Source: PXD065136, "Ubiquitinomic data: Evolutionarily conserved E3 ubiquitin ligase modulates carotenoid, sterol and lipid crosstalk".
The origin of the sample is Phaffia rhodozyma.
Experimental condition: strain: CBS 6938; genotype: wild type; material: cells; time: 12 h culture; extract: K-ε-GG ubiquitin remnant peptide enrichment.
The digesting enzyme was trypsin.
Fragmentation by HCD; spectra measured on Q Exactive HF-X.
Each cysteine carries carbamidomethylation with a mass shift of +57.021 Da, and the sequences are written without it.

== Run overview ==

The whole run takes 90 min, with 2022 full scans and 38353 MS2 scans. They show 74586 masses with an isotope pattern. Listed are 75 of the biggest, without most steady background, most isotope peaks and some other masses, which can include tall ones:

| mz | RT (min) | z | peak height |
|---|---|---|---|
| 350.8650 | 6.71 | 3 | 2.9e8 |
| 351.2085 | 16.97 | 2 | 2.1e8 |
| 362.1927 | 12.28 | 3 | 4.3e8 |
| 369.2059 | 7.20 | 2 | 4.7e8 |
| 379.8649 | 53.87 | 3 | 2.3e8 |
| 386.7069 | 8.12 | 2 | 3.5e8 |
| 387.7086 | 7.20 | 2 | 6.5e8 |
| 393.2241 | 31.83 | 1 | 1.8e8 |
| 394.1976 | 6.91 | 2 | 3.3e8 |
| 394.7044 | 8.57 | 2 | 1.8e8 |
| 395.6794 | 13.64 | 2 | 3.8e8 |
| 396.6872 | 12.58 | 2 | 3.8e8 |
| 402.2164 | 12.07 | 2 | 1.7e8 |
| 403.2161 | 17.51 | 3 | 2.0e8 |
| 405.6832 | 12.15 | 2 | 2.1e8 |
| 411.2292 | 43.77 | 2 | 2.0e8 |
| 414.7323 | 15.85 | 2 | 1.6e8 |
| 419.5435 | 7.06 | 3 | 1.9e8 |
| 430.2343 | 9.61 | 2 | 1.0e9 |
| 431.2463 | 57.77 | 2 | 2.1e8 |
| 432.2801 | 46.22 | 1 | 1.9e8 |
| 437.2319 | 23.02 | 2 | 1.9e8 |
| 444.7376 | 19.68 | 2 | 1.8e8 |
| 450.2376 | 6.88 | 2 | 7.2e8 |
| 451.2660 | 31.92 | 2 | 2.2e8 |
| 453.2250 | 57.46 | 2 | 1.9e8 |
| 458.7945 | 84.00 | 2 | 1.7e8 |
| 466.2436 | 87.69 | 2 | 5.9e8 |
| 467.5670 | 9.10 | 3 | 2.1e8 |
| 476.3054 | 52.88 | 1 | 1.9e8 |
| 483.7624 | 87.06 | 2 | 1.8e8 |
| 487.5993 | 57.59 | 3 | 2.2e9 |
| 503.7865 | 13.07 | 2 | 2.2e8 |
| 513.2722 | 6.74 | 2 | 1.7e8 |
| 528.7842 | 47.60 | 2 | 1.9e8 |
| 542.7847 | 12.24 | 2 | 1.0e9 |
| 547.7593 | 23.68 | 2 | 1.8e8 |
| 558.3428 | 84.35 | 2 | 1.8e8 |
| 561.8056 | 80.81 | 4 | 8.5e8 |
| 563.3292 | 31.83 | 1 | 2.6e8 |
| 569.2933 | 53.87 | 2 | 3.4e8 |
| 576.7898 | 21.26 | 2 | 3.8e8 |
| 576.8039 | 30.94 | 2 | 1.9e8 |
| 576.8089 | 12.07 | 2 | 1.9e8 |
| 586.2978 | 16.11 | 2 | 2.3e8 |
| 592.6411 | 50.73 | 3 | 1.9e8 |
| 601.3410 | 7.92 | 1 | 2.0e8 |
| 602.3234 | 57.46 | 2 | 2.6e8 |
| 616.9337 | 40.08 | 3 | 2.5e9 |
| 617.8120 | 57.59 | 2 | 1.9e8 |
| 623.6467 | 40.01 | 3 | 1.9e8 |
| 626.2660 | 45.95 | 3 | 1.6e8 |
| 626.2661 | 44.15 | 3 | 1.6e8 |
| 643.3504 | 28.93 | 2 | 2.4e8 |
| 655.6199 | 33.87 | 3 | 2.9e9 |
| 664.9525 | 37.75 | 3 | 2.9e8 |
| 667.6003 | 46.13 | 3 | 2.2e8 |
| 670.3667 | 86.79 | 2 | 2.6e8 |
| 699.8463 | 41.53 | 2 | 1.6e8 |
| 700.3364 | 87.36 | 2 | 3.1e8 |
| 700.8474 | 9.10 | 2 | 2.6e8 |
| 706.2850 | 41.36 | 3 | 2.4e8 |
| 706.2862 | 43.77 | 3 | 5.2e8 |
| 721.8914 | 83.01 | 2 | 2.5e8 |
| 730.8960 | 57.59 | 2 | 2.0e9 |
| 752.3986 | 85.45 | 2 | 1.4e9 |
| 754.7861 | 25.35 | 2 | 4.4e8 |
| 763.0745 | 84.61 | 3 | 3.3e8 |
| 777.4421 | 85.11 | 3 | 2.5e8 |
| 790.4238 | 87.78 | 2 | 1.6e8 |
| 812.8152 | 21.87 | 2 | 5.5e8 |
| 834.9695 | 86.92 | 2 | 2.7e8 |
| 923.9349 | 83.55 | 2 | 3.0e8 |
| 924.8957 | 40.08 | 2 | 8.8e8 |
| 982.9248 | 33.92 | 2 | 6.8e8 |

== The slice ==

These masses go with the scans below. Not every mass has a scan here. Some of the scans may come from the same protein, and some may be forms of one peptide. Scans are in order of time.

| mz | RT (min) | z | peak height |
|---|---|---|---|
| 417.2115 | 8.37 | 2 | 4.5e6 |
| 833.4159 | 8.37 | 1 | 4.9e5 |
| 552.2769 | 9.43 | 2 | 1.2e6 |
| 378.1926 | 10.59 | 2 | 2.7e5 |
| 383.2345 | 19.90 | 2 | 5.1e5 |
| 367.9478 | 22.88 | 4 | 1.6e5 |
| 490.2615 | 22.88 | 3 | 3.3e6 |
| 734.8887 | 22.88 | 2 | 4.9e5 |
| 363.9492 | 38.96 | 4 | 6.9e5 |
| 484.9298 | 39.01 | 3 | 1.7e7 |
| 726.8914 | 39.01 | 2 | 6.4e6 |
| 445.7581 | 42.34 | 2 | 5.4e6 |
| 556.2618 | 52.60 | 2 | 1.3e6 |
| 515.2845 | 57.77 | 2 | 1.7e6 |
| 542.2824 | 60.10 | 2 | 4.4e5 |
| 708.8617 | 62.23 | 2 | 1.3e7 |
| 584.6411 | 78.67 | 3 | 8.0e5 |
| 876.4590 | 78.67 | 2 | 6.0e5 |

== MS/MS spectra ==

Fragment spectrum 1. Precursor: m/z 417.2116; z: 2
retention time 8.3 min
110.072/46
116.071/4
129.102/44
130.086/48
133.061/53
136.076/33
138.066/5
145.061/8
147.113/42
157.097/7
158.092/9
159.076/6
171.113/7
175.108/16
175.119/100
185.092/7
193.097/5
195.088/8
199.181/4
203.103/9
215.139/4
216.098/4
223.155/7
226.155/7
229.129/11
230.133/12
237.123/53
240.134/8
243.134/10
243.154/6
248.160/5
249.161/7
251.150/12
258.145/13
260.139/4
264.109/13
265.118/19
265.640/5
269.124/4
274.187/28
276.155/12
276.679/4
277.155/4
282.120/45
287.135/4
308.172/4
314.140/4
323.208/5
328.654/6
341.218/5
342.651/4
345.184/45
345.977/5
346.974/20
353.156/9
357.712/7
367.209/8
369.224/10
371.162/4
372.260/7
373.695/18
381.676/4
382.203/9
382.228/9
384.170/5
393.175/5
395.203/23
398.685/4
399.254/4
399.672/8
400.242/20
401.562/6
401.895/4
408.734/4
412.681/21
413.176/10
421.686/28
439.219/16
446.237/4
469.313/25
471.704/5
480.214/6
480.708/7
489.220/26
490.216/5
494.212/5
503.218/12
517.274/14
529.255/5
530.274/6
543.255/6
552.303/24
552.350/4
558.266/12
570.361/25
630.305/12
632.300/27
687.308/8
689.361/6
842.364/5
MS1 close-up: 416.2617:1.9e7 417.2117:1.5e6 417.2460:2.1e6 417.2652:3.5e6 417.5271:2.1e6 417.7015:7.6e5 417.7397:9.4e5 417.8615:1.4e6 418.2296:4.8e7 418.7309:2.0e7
Putative IDs:
1. SGHLYEK	very high
Protein: Pre-mRNA-processing factor 19 (A0A0F7SNN8, Phaffia rhodozyma)
Ion assignments:
110.07 → H immonium
129.10 → y1-H2O
130.09 → y1-NH3
136.08 → Y immonium
145.06 → b2
147.11 → y1
258.15 → y2-H2O
264.11 → b3-H2O
276.16 → y2
282.12 → b3
308.17 → int. GHL
345.18 → y5^2
367.21 → a4
373.70 → y6^2
395.20 → b4
439.22 → y3
530.27 → a5
543.26 → int. HLYE
552.30 → y4
558.27 → b5
687.31 → b6
689.36 → y5

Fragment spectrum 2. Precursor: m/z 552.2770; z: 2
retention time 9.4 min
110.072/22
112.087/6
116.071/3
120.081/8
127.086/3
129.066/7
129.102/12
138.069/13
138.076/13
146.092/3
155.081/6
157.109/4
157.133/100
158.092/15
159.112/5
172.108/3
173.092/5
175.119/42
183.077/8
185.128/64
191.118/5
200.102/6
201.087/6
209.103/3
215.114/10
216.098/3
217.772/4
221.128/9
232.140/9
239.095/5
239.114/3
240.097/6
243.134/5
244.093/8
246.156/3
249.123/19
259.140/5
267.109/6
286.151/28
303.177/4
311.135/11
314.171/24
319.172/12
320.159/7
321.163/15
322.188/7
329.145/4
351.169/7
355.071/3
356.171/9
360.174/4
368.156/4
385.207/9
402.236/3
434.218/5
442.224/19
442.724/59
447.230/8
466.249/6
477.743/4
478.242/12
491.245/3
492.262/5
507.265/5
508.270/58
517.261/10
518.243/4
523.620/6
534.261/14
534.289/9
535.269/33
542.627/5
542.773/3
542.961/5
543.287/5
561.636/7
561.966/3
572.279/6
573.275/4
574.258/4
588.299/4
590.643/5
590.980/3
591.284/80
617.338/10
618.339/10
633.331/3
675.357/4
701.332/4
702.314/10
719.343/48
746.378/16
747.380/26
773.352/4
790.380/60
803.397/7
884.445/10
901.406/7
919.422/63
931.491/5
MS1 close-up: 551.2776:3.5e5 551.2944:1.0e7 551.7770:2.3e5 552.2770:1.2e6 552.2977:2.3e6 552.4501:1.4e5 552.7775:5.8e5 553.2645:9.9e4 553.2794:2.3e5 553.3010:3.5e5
Putative IDs:
1. AIEAQGSQSGR	very high
Protein: Peptidyl-prolyl cis-trans isomerase (A0A0F7SET7, Phaffia rhodozyma)
Ion assignments:
112.09 → R-NH3 immonium
157.11 → y1-H2O
157.13 → a2
158.09 → y1-NH3
172.11 → int. AQ-CO
173.09 → int. EA-CO
175.12 → y1
183.08 → int. EA-H2O
185.13 → b2
200.10 → int. AQ
201.09 → int. EA
215.11 → y2-NH3
216.10 → int. SQ
232.14 → y2
243.13 → int. IE
311.14 → int. EAQ-H2O
314.17 → b3
319.17 → y3
329.15 → int. EAQ
351.17 → y7-H2O^2
360.17 → y7^2
385.21 → b4
447.23 → y4
534.26 → y5
573.28 → y6-H2O
574.26 → y6-NH3
591.28 → y6
701.33 → y7-H2O
702.31 → y7-NH3
719.34 → y7
773.35 → y8-NH3
790.38 → y8
901.41 → y9-H2O
919.42 → y9

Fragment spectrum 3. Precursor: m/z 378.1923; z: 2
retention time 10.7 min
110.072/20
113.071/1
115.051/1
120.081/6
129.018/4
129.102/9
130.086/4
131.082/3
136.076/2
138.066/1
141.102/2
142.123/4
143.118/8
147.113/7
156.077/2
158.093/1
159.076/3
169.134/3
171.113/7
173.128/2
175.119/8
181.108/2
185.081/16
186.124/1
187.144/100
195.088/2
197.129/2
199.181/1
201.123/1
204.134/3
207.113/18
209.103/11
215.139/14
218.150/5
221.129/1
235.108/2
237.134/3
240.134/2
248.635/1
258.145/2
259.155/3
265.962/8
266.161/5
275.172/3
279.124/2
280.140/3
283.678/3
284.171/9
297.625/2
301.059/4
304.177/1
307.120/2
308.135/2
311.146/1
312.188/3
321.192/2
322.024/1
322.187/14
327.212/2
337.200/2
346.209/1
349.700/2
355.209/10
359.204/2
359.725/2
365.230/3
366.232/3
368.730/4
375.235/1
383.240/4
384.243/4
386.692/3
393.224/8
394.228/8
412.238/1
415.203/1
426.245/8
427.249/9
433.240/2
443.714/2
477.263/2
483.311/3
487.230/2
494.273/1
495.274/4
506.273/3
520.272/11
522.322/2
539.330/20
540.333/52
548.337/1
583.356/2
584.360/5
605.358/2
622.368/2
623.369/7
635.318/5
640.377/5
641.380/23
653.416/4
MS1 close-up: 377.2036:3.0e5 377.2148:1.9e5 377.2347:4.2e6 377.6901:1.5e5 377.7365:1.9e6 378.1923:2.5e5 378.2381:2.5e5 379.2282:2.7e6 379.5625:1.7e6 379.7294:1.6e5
Putative IDs:
1. SFSSAAGK selected as M+1	high
Protein: Peptidyl-prolyl cis-trans isomerase (A0A0F7SET7, Phaffia rhodozyma)
Ion assignments:
120.08 → F immonium
129.10 → y1-H2O
130.09 → y1-NH3
147.11 → y1
186.12 → y2-H2O
204.13 → y2
207.11 → a2
235.11 → b2
258.15 → y3-NH3
275.17 → y3
346.21 → y4
433.24 → y5
520.27 → y6

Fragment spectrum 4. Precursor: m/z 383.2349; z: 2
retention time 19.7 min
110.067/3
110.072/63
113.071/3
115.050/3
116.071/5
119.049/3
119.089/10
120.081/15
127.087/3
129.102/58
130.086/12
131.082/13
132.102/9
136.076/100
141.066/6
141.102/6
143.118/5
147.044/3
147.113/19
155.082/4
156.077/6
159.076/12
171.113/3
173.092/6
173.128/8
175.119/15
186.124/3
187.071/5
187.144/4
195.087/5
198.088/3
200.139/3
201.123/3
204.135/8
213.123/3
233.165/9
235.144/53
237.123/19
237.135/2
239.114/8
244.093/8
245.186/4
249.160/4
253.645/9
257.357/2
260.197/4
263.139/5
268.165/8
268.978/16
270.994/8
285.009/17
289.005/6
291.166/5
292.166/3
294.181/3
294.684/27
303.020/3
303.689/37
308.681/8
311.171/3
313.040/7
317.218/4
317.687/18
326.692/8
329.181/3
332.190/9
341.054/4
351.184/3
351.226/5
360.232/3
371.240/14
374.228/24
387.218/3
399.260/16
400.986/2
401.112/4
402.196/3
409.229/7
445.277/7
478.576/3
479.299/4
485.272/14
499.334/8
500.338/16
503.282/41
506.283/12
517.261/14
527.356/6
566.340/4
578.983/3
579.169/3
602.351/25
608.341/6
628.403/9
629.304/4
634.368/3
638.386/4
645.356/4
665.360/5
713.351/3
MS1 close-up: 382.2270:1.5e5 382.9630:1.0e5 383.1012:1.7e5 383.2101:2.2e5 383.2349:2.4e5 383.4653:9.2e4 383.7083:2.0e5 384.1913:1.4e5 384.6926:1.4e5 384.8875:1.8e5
Putative IDs:
1. HTKPGLL	low
Protein: Peptidyl-prolyl cis-trans isomerase (A0A0F7SET7, Phaffia rhodozyma), if the peptide is right
Ion assignments:
110.07 → H immonium
132.10 → y1
239.11 → b2
245.19 → y2
268.17 → int. PGL
308.68 → b6-H2O^2
317.69 → b6^2
374.23 → parent-H2O^2
399.26 → y4
527.36 → y5
628.40 → y6
634.37 → b6

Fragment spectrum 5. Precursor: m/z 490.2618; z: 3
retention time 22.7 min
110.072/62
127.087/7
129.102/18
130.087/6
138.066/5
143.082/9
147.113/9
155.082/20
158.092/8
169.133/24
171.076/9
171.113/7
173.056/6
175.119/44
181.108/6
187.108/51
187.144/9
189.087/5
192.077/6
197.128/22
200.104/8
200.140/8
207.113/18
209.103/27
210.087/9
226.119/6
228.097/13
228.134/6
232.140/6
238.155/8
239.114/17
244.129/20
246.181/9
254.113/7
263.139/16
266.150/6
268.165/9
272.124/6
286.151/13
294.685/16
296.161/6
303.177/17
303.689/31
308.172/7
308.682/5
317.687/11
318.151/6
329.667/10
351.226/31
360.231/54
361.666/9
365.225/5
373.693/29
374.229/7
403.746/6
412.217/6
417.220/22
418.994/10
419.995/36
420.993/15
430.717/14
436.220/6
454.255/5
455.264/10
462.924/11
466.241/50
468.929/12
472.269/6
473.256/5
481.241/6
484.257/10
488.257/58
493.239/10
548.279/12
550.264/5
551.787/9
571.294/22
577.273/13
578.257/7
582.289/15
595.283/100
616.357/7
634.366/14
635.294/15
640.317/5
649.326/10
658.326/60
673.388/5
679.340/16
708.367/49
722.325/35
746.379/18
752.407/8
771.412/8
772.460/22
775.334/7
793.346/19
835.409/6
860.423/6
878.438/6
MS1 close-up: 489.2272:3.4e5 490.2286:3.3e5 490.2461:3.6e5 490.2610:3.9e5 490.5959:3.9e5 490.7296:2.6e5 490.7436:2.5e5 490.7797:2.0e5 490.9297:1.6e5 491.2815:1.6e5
Putative IDs:
1. HTKPGLLSM[Oxidation]ANAGR	very high
Protein: Peptidyl-prolyl cis-trans isomerase (A0A0F7SET7, Phaffia rhodozyma)
Ion assignments:
110.07 → H immonium
158.09 → y1-NH3
175.12 → y1
232.14 → y2
239.11 → b2
268.17 → int. PGL
286.15 → y3-NH3
303.18 → y3
308.68 → b6-H2O^2
317.69 → b6^2
318.15 → y6^2
329.67 → y7-CH4SO^2
361.67 → y7^2
365.23 → b7-H2O^2
374.23 → b7^2
417.22 → y4
466.24 → y9-NH3^2
468.93 → parent-CH4SO^3
484.26 → parent-H2O^3
488.26 → y5
551.79 → y11^2
571.29 → y6-CH4SO
616.36 → b6-H2O
634.37 → b6
635.29 → y6
658.33 → y7-CH4SO
722.33 → y7
771.41 → y8-CH4SO
835.41 → y8

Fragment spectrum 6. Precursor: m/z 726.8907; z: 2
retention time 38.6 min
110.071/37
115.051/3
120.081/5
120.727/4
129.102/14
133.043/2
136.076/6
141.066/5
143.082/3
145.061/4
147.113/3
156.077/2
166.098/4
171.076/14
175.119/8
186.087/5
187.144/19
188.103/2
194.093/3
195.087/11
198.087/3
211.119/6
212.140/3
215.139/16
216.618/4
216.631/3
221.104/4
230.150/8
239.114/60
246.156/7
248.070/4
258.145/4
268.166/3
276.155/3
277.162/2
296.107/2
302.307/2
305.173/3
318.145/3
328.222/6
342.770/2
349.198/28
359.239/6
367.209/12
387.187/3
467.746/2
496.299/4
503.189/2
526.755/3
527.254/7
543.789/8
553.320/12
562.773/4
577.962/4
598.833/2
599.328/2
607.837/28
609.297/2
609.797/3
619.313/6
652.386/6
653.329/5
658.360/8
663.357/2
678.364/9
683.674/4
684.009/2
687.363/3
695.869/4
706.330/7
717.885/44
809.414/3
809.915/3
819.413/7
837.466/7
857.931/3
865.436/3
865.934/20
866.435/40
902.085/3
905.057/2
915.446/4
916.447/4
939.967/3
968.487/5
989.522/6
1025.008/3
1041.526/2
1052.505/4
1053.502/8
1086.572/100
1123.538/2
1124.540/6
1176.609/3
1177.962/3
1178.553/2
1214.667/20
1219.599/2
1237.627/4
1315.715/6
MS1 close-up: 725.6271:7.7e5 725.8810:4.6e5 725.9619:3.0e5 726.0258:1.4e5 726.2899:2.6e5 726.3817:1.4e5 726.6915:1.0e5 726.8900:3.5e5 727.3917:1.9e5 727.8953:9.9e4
Relative to scan 5, the neutral mass is about 16.00 Da lighter. Recurring here: that scan's b2 and y1. Moved by the same mass, divided by the ion's charge: scan 5's y7 to 706.33, y8 to 819.41, y11^2 to 543.79.
Putative IDs:
1. HTKPGLLSMANAGR	very high
Protein: Peptidyl-prolyl cis-trans isomerase (A0A0F7SET7, Phaffia rhodozyma)
Ion assignments:
110.07 → H immonium
175.12 → y1
186.09 → int. AN
211.12 → a2
212.14 → int. TK-H2O
221.10 → b2-H2O
230.15 → int. TK
239.11 → b2
268.17 → int. PGL
349.20 → b3-H2O
367.21 → b3
543.79 → y11^2
598.83 → y12-H2O^2
599.33 → y12-NH3^2
607.84 → y12^2
658.36 → y13^2
706.33 → y7
717.89 → parent-H2O^2
819.41 → y8
989.52 → y10
1086.57 → y11
1214.67 → y12
1315.72 → y13

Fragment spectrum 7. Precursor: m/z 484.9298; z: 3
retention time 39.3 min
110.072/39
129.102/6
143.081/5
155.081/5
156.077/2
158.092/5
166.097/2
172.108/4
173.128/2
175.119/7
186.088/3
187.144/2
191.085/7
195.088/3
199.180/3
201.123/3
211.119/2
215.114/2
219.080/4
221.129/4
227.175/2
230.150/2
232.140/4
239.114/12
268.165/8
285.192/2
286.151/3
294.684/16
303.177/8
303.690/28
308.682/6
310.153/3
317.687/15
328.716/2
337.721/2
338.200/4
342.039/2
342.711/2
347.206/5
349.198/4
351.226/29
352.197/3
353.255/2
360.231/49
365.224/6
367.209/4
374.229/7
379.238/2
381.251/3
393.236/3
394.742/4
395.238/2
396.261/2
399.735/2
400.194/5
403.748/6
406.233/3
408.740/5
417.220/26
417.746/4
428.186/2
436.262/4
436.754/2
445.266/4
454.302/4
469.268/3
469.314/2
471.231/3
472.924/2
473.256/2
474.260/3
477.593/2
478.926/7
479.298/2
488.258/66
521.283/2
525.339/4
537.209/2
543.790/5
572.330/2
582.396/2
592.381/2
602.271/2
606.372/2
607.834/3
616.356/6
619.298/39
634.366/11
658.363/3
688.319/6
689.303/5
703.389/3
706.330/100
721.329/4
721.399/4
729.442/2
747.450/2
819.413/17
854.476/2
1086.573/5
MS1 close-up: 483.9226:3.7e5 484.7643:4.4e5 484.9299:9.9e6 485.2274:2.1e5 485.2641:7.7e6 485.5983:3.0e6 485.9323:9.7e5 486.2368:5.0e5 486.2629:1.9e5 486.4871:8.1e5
Same neutral mass as scan 6, at another charge. The peaks in common include that scan's b3, y1, y7, y8, y11, y11^2, y12^2 and y13^2.
Putative IDs:
1. HTKPGLLSMANAGR	very high
Protein: Peptidyl-prolyl cis-trans isomerase (A0A0F7SET7, Phaffia rhodozyma)
Ion assignments:
110.07 → H immonium
155.08 → int. PG
158.09 → y1-NH3
173.13 → int. LS-CO
175.12 → y1
186.09 → int. AN
191.09 → int. SM-CO
199.18 → int. LL-CO
201.12 → int. LS
211.12 → a2
215.11 → y2-NH3
219.08 → int. SM
227.18 → int. LL
230.15 → int. TK
232.14 → y2
239.11 → b2
268.17 → int. PGL
286.15 → y3-NH3
303.18 → y3
308.68 → b6-H2O^2
310.15 → y6^2
317.69 → b6^2
349.20 → b3-H2O
365.22 → b7-H2O^2
367.21 → b3
374.23 → b7^2
381.25 → int. PGLL
396.26 → int. KPGL
400.19 → y4-NH3
408.74 → b8-H2O^2
417.22 → y4
417.75 → b8^2
471.23 → y5-NH3
474.26 → b9-H2O^2
478.93 → parent-H2O^3
488.26 → y5
521.28 → b5
543.79 → y11^2
602.27 → y6-NH3
606.37 → a6
607.83 → y12^2
616.36 → b6-H2O
619.30 → y6
634.37 → b6
658.36 → y13^2
688.32 → y7-H2O
689.30 → y7-NH3
706.33 → y7
729.44 → b7-H2O
747.45 → b7
819.41 → y8
1086.57 → y11

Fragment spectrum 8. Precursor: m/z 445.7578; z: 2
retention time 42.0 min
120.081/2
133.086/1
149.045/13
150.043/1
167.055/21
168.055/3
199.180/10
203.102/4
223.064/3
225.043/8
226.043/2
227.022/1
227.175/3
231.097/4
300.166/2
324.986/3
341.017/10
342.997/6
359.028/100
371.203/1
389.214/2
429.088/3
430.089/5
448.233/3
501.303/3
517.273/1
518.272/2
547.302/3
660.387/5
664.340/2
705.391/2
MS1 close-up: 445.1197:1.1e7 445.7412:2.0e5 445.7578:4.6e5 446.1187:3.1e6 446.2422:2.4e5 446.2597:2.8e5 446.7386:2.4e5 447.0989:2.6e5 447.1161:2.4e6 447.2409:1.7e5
Putative IDs: not identified

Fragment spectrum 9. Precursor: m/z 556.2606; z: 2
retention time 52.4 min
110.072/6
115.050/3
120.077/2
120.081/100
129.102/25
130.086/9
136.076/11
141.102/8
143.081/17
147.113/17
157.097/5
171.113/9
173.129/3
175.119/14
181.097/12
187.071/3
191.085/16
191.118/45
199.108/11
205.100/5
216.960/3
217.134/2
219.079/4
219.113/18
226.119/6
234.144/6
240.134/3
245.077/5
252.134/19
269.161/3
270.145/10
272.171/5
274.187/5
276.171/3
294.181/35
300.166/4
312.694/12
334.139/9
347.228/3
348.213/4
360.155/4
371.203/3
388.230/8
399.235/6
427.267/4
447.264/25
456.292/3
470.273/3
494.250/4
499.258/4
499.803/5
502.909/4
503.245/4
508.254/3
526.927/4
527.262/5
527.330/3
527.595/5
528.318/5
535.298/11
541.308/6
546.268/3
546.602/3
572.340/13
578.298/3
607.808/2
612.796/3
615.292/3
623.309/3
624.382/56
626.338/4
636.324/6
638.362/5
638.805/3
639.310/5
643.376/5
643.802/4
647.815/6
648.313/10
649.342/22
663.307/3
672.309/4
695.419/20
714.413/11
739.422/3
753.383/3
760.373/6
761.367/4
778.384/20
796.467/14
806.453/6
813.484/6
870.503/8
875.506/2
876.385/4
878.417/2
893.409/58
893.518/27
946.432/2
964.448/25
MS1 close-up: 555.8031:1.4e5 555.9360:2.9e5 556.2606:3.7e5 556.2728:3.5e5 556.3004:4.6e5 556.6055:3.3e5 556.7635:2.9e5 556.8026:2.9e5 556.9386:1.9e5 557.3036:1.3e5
Putative IDs:
1. FADENFNVR	very high
Protein: Peptidyl-prolyl cis-trans isomerase (A0A0F7SET7, Phaffia rhodozyma)
Ion assignments:
120.08 → F immonium
175.12 → y1
191.12 → a2
219.11 → b2
274.19 → y2
334.14 → b3
371.20 → y3-NH3
388.23 → y3
535.30 → y4
649.34 → y5
760.37 → y6-H2O
778.38 → y6
876.39 → y7-NH3
893.41 → y7
946.43 → y8-H2O
964.45 → y8

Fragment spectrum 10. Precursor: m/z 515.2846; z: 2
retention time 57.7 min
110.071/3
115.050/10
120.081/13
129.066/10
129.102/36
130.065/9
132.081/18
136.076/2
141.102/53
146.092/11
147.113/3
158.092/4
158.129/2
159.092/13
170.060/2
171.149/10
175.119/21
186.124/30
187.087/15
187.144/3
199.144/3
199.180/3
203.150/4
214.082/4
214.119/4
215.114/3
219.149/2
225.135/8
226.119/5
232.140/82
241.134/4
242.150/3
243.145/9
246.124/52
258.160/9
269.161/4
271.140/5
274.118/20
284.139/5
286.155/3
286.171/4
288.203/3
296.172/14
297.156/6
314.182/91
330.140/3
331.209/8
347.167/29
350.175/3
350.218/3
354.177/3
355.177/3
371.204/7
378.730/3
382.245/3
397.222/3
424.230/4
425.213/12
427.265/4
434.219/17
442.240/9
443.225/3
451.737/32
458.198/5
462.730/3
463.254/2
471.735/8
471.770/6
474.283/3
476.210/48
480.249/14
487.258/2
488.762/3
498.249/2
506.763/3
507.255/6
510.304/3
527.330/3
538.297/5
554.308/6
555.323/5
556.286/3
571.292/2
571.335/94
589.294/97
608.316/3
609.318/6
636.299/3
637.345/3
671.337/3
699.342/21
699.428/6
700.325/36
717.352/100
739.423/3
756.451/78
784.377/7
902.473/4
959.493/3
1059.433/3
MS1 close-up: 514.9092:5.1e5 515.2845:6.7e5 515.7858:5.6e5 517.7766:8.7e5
Putative IDs:
1. SWGKPWLR	very high
Protein: Uncharacterized conserved protein (A0A0F7SQZ2, Phaffia rhodozyma)
Ion assignments:
158.09 → y1-NH3
159.09 → W immonium
175.12 → y1
246.12 → a2
274.12 → b2
286.17 → y4^2
288.20 → y2
350.22 → y5^2
378.73 → y6^2
397.22 → int. PWL
463.25 → y7-NH3^2
471.77 → y7^2
474.28 → y3
554.31 → y4-NH3
556.29 → b5
571.34 → y4
699.43 → y5
739.42 → y6-NH3
756.45 → y6

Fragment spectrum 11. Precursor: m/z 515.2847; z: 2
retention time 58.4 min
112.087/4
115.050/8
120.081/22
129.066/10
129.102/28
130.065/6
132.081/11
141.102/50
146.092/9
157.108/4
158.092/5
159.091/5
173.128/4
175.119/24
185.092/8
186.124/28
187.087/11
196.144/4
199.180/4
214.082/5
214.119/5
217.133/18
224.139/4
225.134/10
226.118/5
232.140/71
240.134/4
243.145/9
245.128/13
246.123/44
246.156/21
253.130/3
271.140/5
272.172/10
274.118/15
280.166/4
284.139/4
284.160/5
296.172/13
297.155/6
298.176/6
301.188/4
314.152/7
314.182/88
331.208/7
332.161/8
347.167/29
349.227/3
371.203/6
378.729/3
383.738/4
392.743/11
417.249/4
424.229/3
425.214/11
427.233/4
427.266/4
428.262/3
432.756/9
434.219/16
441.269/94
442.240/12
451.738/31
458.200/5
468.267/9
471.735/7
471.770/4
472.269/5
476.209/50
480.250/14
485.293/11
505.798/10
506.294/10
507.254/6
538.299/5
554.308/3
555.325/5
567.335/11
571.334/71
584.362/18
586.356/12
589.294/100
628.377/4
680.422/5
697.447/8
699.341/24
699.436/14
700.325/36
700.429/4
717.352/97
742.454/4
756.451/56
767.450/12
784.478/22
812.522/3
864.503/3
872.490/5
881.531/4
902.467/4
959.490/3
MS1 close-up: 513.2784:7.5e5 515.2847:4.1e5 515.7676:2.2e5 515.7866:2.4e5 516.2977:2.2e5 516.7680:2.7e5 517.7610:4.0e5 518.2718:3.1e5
The same precursor as scan 10. Recurring here: scan 10's b2, y1, y4, y5, y6, y6^2 and y7^2.
Putative IDs:
1. SWGKPWLR	high
Protein: Uncharacterized conserved protein (A0A0F7SQZ2, Phaffia rhodozyma)
Ion assignments:
112.09 → R-NH3 immonium
157.11 → y1-H2O
158.09 → y1-NH3
159.09 → W immonium
175.12 → y1
246.12 → a2
274.12 → b2
378.73 → y6^2
471.77 → y7^2
472.27 → y7^2 iso1
554.31 → y4-NH3
571.33 → y4
699.44 → y5
756.45 → y6

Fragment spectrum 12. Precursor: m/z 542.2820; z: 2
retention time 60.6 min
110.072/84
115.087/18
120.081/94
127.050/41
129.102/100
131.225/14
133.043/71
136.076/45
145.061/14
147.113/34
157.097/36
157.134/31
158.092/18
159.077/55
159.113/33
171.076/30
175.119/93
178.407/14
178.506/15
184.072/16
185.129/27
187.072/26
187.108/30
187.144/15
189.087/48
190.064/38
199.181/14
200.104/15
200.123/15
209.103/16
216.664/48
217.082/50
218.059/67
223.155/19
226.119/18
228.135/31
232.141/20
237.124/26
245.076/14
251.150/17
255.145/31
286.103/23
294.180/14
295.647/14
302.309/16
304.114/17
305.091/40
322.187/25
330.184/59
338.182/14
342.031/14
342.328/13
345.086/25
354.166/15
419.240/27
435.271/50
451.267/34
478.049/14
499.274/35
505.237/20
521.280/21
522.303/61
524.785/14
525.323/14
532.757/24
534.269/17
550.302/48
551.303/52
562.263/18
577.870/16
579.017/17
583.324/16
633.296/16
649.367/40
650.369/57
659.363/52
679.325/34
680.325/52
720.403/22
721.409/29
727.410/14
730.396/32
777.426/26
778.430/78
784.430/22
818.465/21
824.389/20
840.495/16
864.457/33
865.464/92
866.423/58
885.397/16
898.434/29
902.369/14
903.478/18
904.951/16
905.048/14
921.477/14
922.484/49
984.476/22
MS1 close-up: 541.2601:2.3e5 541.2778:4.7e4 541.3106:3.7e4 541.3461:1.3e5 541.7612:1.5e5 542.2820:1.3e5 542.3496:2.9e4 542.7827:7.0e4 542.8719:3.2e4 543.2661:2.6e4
Putative IDs:
1. [Gln->pyro-Glu]-QELAHALYR	very high
Protein: Pre-mRNA-processing factor 19 (A0A0F7SNN8, Phaffia rhodozyma)
Ion assignments:
110.07 → H immonium
136.08 → Y immonium
158.09 → y1-NH3
175.12 → y1
330.18 → y5^2
338.18 → y2
354.17 → b3
451.27 → y3
522.30 → y4
534.27 → a5
562.26 → b5
633.30 → b6
659.36 → y5
730.40 → y6
Probable second peptide in the scan: CGSGAVDLFR (2+), giving b2 218.06, b3 305.09, y2 322.19, y3 435.27, y4 550.30, y5 649.37, y6 720.40, y7 777.43, y8 864.46, y9 921.48

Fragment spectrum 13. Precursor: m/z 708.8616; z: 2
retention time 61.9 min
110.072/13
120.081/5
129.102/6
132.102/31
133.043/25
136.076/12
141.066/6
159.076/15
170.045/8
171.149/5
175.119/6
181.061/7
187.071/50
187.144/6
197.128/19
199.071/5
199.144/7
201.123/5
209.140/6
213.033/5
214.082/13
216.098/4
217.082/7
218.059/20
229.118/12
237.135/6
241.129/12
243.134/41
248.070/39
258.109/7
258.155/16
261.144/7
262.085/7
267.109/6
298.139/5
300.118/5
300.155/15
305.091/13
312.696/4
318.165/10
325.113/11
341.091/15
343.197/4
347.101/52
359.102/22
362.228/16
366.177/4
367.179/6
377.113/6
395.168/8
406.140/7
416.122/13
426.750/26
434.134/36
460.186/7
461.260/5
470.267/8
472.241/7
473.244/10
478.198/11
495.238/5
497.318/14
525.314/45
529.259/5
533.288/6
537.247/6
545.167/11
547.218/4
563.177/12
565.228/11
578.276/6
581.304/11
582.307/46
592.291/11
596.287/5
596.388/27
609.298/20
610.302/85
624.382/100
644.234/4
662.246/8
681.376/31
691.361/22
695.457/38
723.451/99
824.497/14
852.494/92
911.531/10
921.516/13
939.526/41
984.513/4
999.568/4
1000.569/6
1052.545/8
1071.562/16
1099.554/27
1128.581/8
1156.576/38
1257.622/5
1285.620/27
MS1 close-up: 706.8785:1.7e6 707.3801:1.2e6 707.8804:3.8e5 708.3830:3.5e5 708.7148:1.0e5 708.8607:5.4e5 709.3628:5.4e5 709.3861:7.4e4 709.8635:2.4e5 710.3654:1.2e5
Putative IDs:
1. TRGPIVVESCGEI	very high
Protein: Peptidyl-prolyl cis-trans isomerase (A0A0F7SET7, Phaffia rhodozyma)
Ion assignments:
132.10 → y1
133.04 → C(cam) immonium
159.08 → int. GE-CO
171.15 → int. VV-CO
187.07 → int. GE
199.07 → int. ES-H2O
199.14 → int. VV
201.12 → int. VE-CO
217.08 → int. ES
218.06 → int. CG
229.12 → int. VE
241.13 → b2-NH3
243.13 → y2-H2O
248.07 → int. SC
258.16 → b2
261.14 → y2
300.16 → y3-H2O
305.09 → int. SCG
312.70 → b6^2
318.17 → y3
347.10 → int. CGE
359.10 → int. ESC-H2O
362.23 → b7^2
377.11 → int. ESC
426.75 → b8^2
434.13 → int. ESCG
460.19 → y4-H2O
461.26 → b9-H2O^2
470.27 → b9^2
478.20 → y4
497.32 → a5
525.31 → b5
547.22 → y5-H2O
565.23 → y5
596.39 → a6
624.38 → b6
695.46 → a7
723.45 → b7
824.50 → a8
852.49 → b8
911.53 → a9
921.52 → b9-H2O
939.53 → b9
1071.56 → a10
1099.55 → b10
1128.58 → a11
1156.58 → b11
1257.62 → a12
1285.62 → b12

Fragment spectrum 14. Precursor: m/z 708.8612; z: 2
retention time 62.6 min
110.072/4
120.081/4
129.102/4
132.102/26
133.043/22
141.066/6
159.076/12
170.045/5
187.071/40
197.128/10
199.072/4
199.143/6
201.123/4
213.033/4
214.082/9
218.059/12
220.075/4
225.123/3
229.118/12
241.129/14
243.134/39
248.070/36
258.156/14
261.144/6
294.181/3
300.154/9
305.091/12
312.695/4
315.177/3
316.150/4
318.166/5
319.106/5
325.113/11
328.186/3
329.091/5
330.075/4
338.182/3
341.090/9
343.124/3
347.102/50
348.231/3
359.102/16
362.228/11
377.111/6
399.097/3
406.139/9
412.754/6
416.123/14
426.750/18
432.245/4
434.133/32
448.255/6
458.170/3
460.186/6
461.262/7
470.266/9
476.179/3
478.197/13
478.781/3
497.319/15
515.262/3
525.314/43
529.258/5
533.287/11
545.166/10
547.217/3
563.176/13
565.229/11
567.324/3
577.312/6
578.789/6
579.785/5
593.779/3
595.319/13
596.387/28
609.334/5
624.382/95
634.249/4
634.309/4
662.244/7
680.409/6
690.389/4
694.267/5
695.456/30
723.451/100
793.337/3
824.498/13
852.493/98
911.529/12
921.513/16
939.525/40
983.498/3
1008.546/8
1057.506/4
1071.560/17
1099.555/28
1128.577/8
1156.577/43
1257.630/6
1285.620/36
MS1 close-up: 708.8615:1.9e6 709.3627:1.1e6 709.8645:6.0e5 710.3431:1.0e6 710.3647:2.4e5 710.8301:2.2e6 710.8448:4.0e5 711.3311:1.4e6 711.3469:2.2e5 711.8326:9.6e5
The same precursor as scan 13. Recurring here: that scan's b10, b11, b12, y1, y2, y3, y4 and y5.
Putative IDs:
1. TRGPIVVESCGEI	very high
Protein: Peptidyl-prolyl cis-trans isomerase (A0A0F7SET7, Phaffia rhodozyma)
Ion assignments:
132.10 → y1
133.04 → C(cam) immonium
159.08 → int. GE-CO
187.07 → int. GE
199.14 → int. VV
201.12 → int. VE-CO
218.06 → int. CG
220.08 → int. SC-CO
229.12 → int. VE
241.13 → b2-NH3
243.13 → y2-H2O
248.07 → int. SC
258.16 → b2
261.14 → y2
300.15 → y3-H2O
305.09 → int. SCG
312.70 → b6^2
315.18 → b3
316.15 → int. VES
318.17 → y3
328.19 → int. VVE
329.09 → int. CGE-H2O
347.10 → int. CGE
359.10 → int. ESC-H2O
362.23 → b7^2
377.11 → int. ESC
426.75 → b8^2
434.13 → int. ESCG
460.19 → y4-H2O
461.26 → b9-H2O^2
470.27 → b9^2
476.18 → int. VESC
478.20 → y4
497.32 → a5
525.31 → b5
547.22 → y5-H2O
565.23 → y5
578.79 → b11^2
596.39 → a6
624.38 → b6
634.31 → b12-H2O^2
694.27 → y6
695.46 → a7
723.45 → b7
793.34 → y7
824.50 → a8
852.49 → b8
911.53 → a9
921.51 → b9-H2O
939.53 → b9
1071.56 → a10
1099.56 → b10
1128.58 → a11
1156.58 → b11
1257.63 → a12
1285.62 → b12

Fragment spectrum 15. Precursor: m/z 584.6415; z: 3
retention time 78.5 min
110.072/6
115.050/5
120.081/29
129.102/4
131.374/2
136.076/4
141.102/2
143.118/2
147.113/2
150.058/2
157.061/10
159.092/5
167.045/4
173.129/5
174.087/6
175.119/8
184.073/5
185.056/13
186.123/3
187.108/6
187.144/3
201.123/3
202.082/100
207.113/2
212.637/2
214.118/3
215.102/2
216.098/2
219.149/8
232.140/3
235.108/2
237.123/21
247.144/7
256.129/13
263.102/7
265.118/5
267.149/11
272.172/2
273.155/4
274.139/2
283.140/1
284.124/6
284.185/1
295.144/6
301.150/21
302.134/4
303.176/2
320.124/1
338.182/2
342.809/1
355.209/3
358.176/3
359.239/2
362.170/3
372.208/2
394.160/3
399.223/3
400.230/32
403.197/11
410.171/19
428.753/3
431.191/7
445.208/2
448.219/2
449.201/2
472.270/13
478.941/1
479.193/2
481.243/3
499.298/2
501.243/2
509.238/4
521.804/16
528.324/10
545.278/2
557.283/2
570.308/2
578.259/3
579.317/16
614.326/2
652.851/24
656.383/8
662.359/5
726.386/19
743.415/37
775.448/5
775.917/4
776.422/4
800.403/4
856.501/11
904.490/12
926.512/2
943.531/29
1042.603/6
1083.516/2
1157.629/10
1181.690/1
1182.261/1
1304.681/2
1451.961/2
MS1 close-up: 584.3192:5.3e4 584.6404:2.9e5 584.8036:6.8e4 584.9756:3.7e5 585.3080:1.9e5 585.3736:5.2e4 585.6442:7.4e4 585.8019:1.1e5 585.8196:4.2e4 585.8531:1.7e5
Putative IDs:
1. SNVFFDVSISQKPAGR	very high
Protein: Peptidyl-prolyl cis-trans isomerase (A0A0F7SET7, Phaffia rhodozyma)
Ion assignments:
120.08 → F immonium
173.13 → int. SI-CO
174.09 → a2
175.12 → y1
184.07 → b2-H2O
185.06 → b2-NH3
186.12 → int. NV-CO
187.11 → int. VS
201.12 → int. SI
202.08 → b2
214.12 → int. NV
215.10 → int. DV
216.10 → int. SQ
219.15 → int. VF-CO
232.14 → y2
235.11 → int. FD-CO
247.14 → int. VF
263.10 → int. FD
267.15 → int. FF-CO
273.16 → a3
283.14 → b3-H2O
284.12 → b3-NH3
295.14 → int. FF
301.15 → b3
302.13 → int. DVS
303.18 → y3
362.17 → int. FDV
372.21 → y7^2
400.23 → y4
410.17 → int. FFD
428.75 → y8^2
431.19 → b4-NH3
448.22 → b4
449.20 → int. FDVS
472.27 → y9^2
509.24 → int. VFFD
521.80 → y10^2
528.32 → y5
570.31 → y11-H2O^2
578.26 → b5-NH3
579.32 → y11^2
652.85 → y12^2
656.38 → y6
726.39 → y13^2
743.42 → y7
775.92 → y14^2
776.42 → y14^2 iso1
856.50 → y8
926.51 → y9-NH3
943.53 → y9
1042.60 → y10
1157.63 → y11

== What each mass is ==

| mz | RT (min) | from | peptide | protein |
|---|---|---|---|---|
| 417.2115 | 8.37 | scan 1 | SGHLYEK | Pre-mRNA-processing factor 19 (A0A0F7SNN8) |
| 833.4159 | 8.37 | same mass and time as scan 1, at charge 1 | SGHLYEK | Pre-mRNA-processing factor 19 (A0A0F7SNN8) |
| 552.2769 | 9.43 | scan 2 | AIEAQGSQSGR | Peptidyl-prolyl cis-trans isomerase (A0A0F7SET7) |
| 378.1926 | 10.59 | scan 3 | SFSSAAGK selected as M+1 | Peptidyl-prolyl cis-trans isomerase (A0A0F7SET7) |
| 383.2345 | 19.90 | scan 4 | HTKPGLL (only a guess) | Peptidyl-prolyl cis-trans isomerase (A0A0F7SET7), if the peptide is right |
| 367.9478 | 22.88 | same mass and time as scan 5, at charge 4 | HTKPGLLSM[Oxidation]ANAGR | Peptidyl-prolyl cis-trans isomerase (A0A0F7SET7) |
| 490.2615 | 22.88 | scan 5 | HTKPGLLSM[Oxidation]ANAGR | Peptidyl-prolyl cis-trans isomerase (A0A0F7SET7) |
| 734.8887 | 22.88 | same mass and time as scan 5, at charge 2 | HTKPGLLSM[Oxidation]ANAGR | Peptidyl-prolyl cis-trans isomerase (A0A0F7SET7) |
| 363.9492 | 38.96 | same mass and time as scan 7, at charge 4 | HTKPGLLSMANAGR | Peptidyl-prolyl cis-trans isomerase (A0A0F7SET7) |
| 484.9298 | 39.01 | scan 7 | HTKPGLLSMANAGR | Peptidyl-prolyl cis-trans isomerase (A0A0F7SET7) |
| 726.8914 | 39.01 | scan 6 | HTKPGLLSMANAGR | Peptidyl-prolyl cis-trans isomerase (A0A0F7SET7) |
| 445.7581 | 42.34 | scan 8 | unassigned | - |
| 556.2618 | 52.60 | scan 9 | FADENFNVR | Peptidyl-prolyl cis-trans isomerase (A0A0F7SET7) |
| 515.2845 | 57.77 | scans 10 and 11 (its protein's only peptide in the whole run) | SWGKPWLR | Uncharacterized conserved protein (A0A0F7SQZ2) (rests on one peptide) |
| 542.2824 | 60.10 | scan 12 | [Gln->pyro-Glu]-QELAHALYR | Pre-mRNA-processing factor 19 (A0A0F7SNN8) |
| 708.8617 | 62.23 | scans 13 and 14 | TRGPIVVESCGEI | Peptidyl-prolyl cis-trans isomerase (A0A0F7SET7) |
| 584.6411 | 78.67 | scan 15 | SNVFFDVSISQKPAGR | Peptidyl-prolyl cis-trans isomerase (A0A0F7SET7) |
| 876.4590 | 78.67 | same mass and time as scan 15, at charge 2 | SNVFFDVSISQKPAGR | Peptidyl-prolyl cis-trans isomerase (A0A0F7SET7) |

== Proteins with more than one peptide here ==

- Scans 1 and 12: 2 peptides of Pre-mRNA-processing factor 19 (A0A0F7SNN8, Phaffia rhodozyma). These scans cover residues 20-26 and 101-109 of its 515 residues.
- Scans 2, 3, 5, 6, 7, 9, 13, 14 and 15: 6 peptides of Peptidyl-prolyl cis-trans isomerase (A0A0F7SET7, Phaffia rhodozyma). These scans cover residues 9-32, 96-118 and 154-177 of its 177 residues. Scan 4 may belong here too.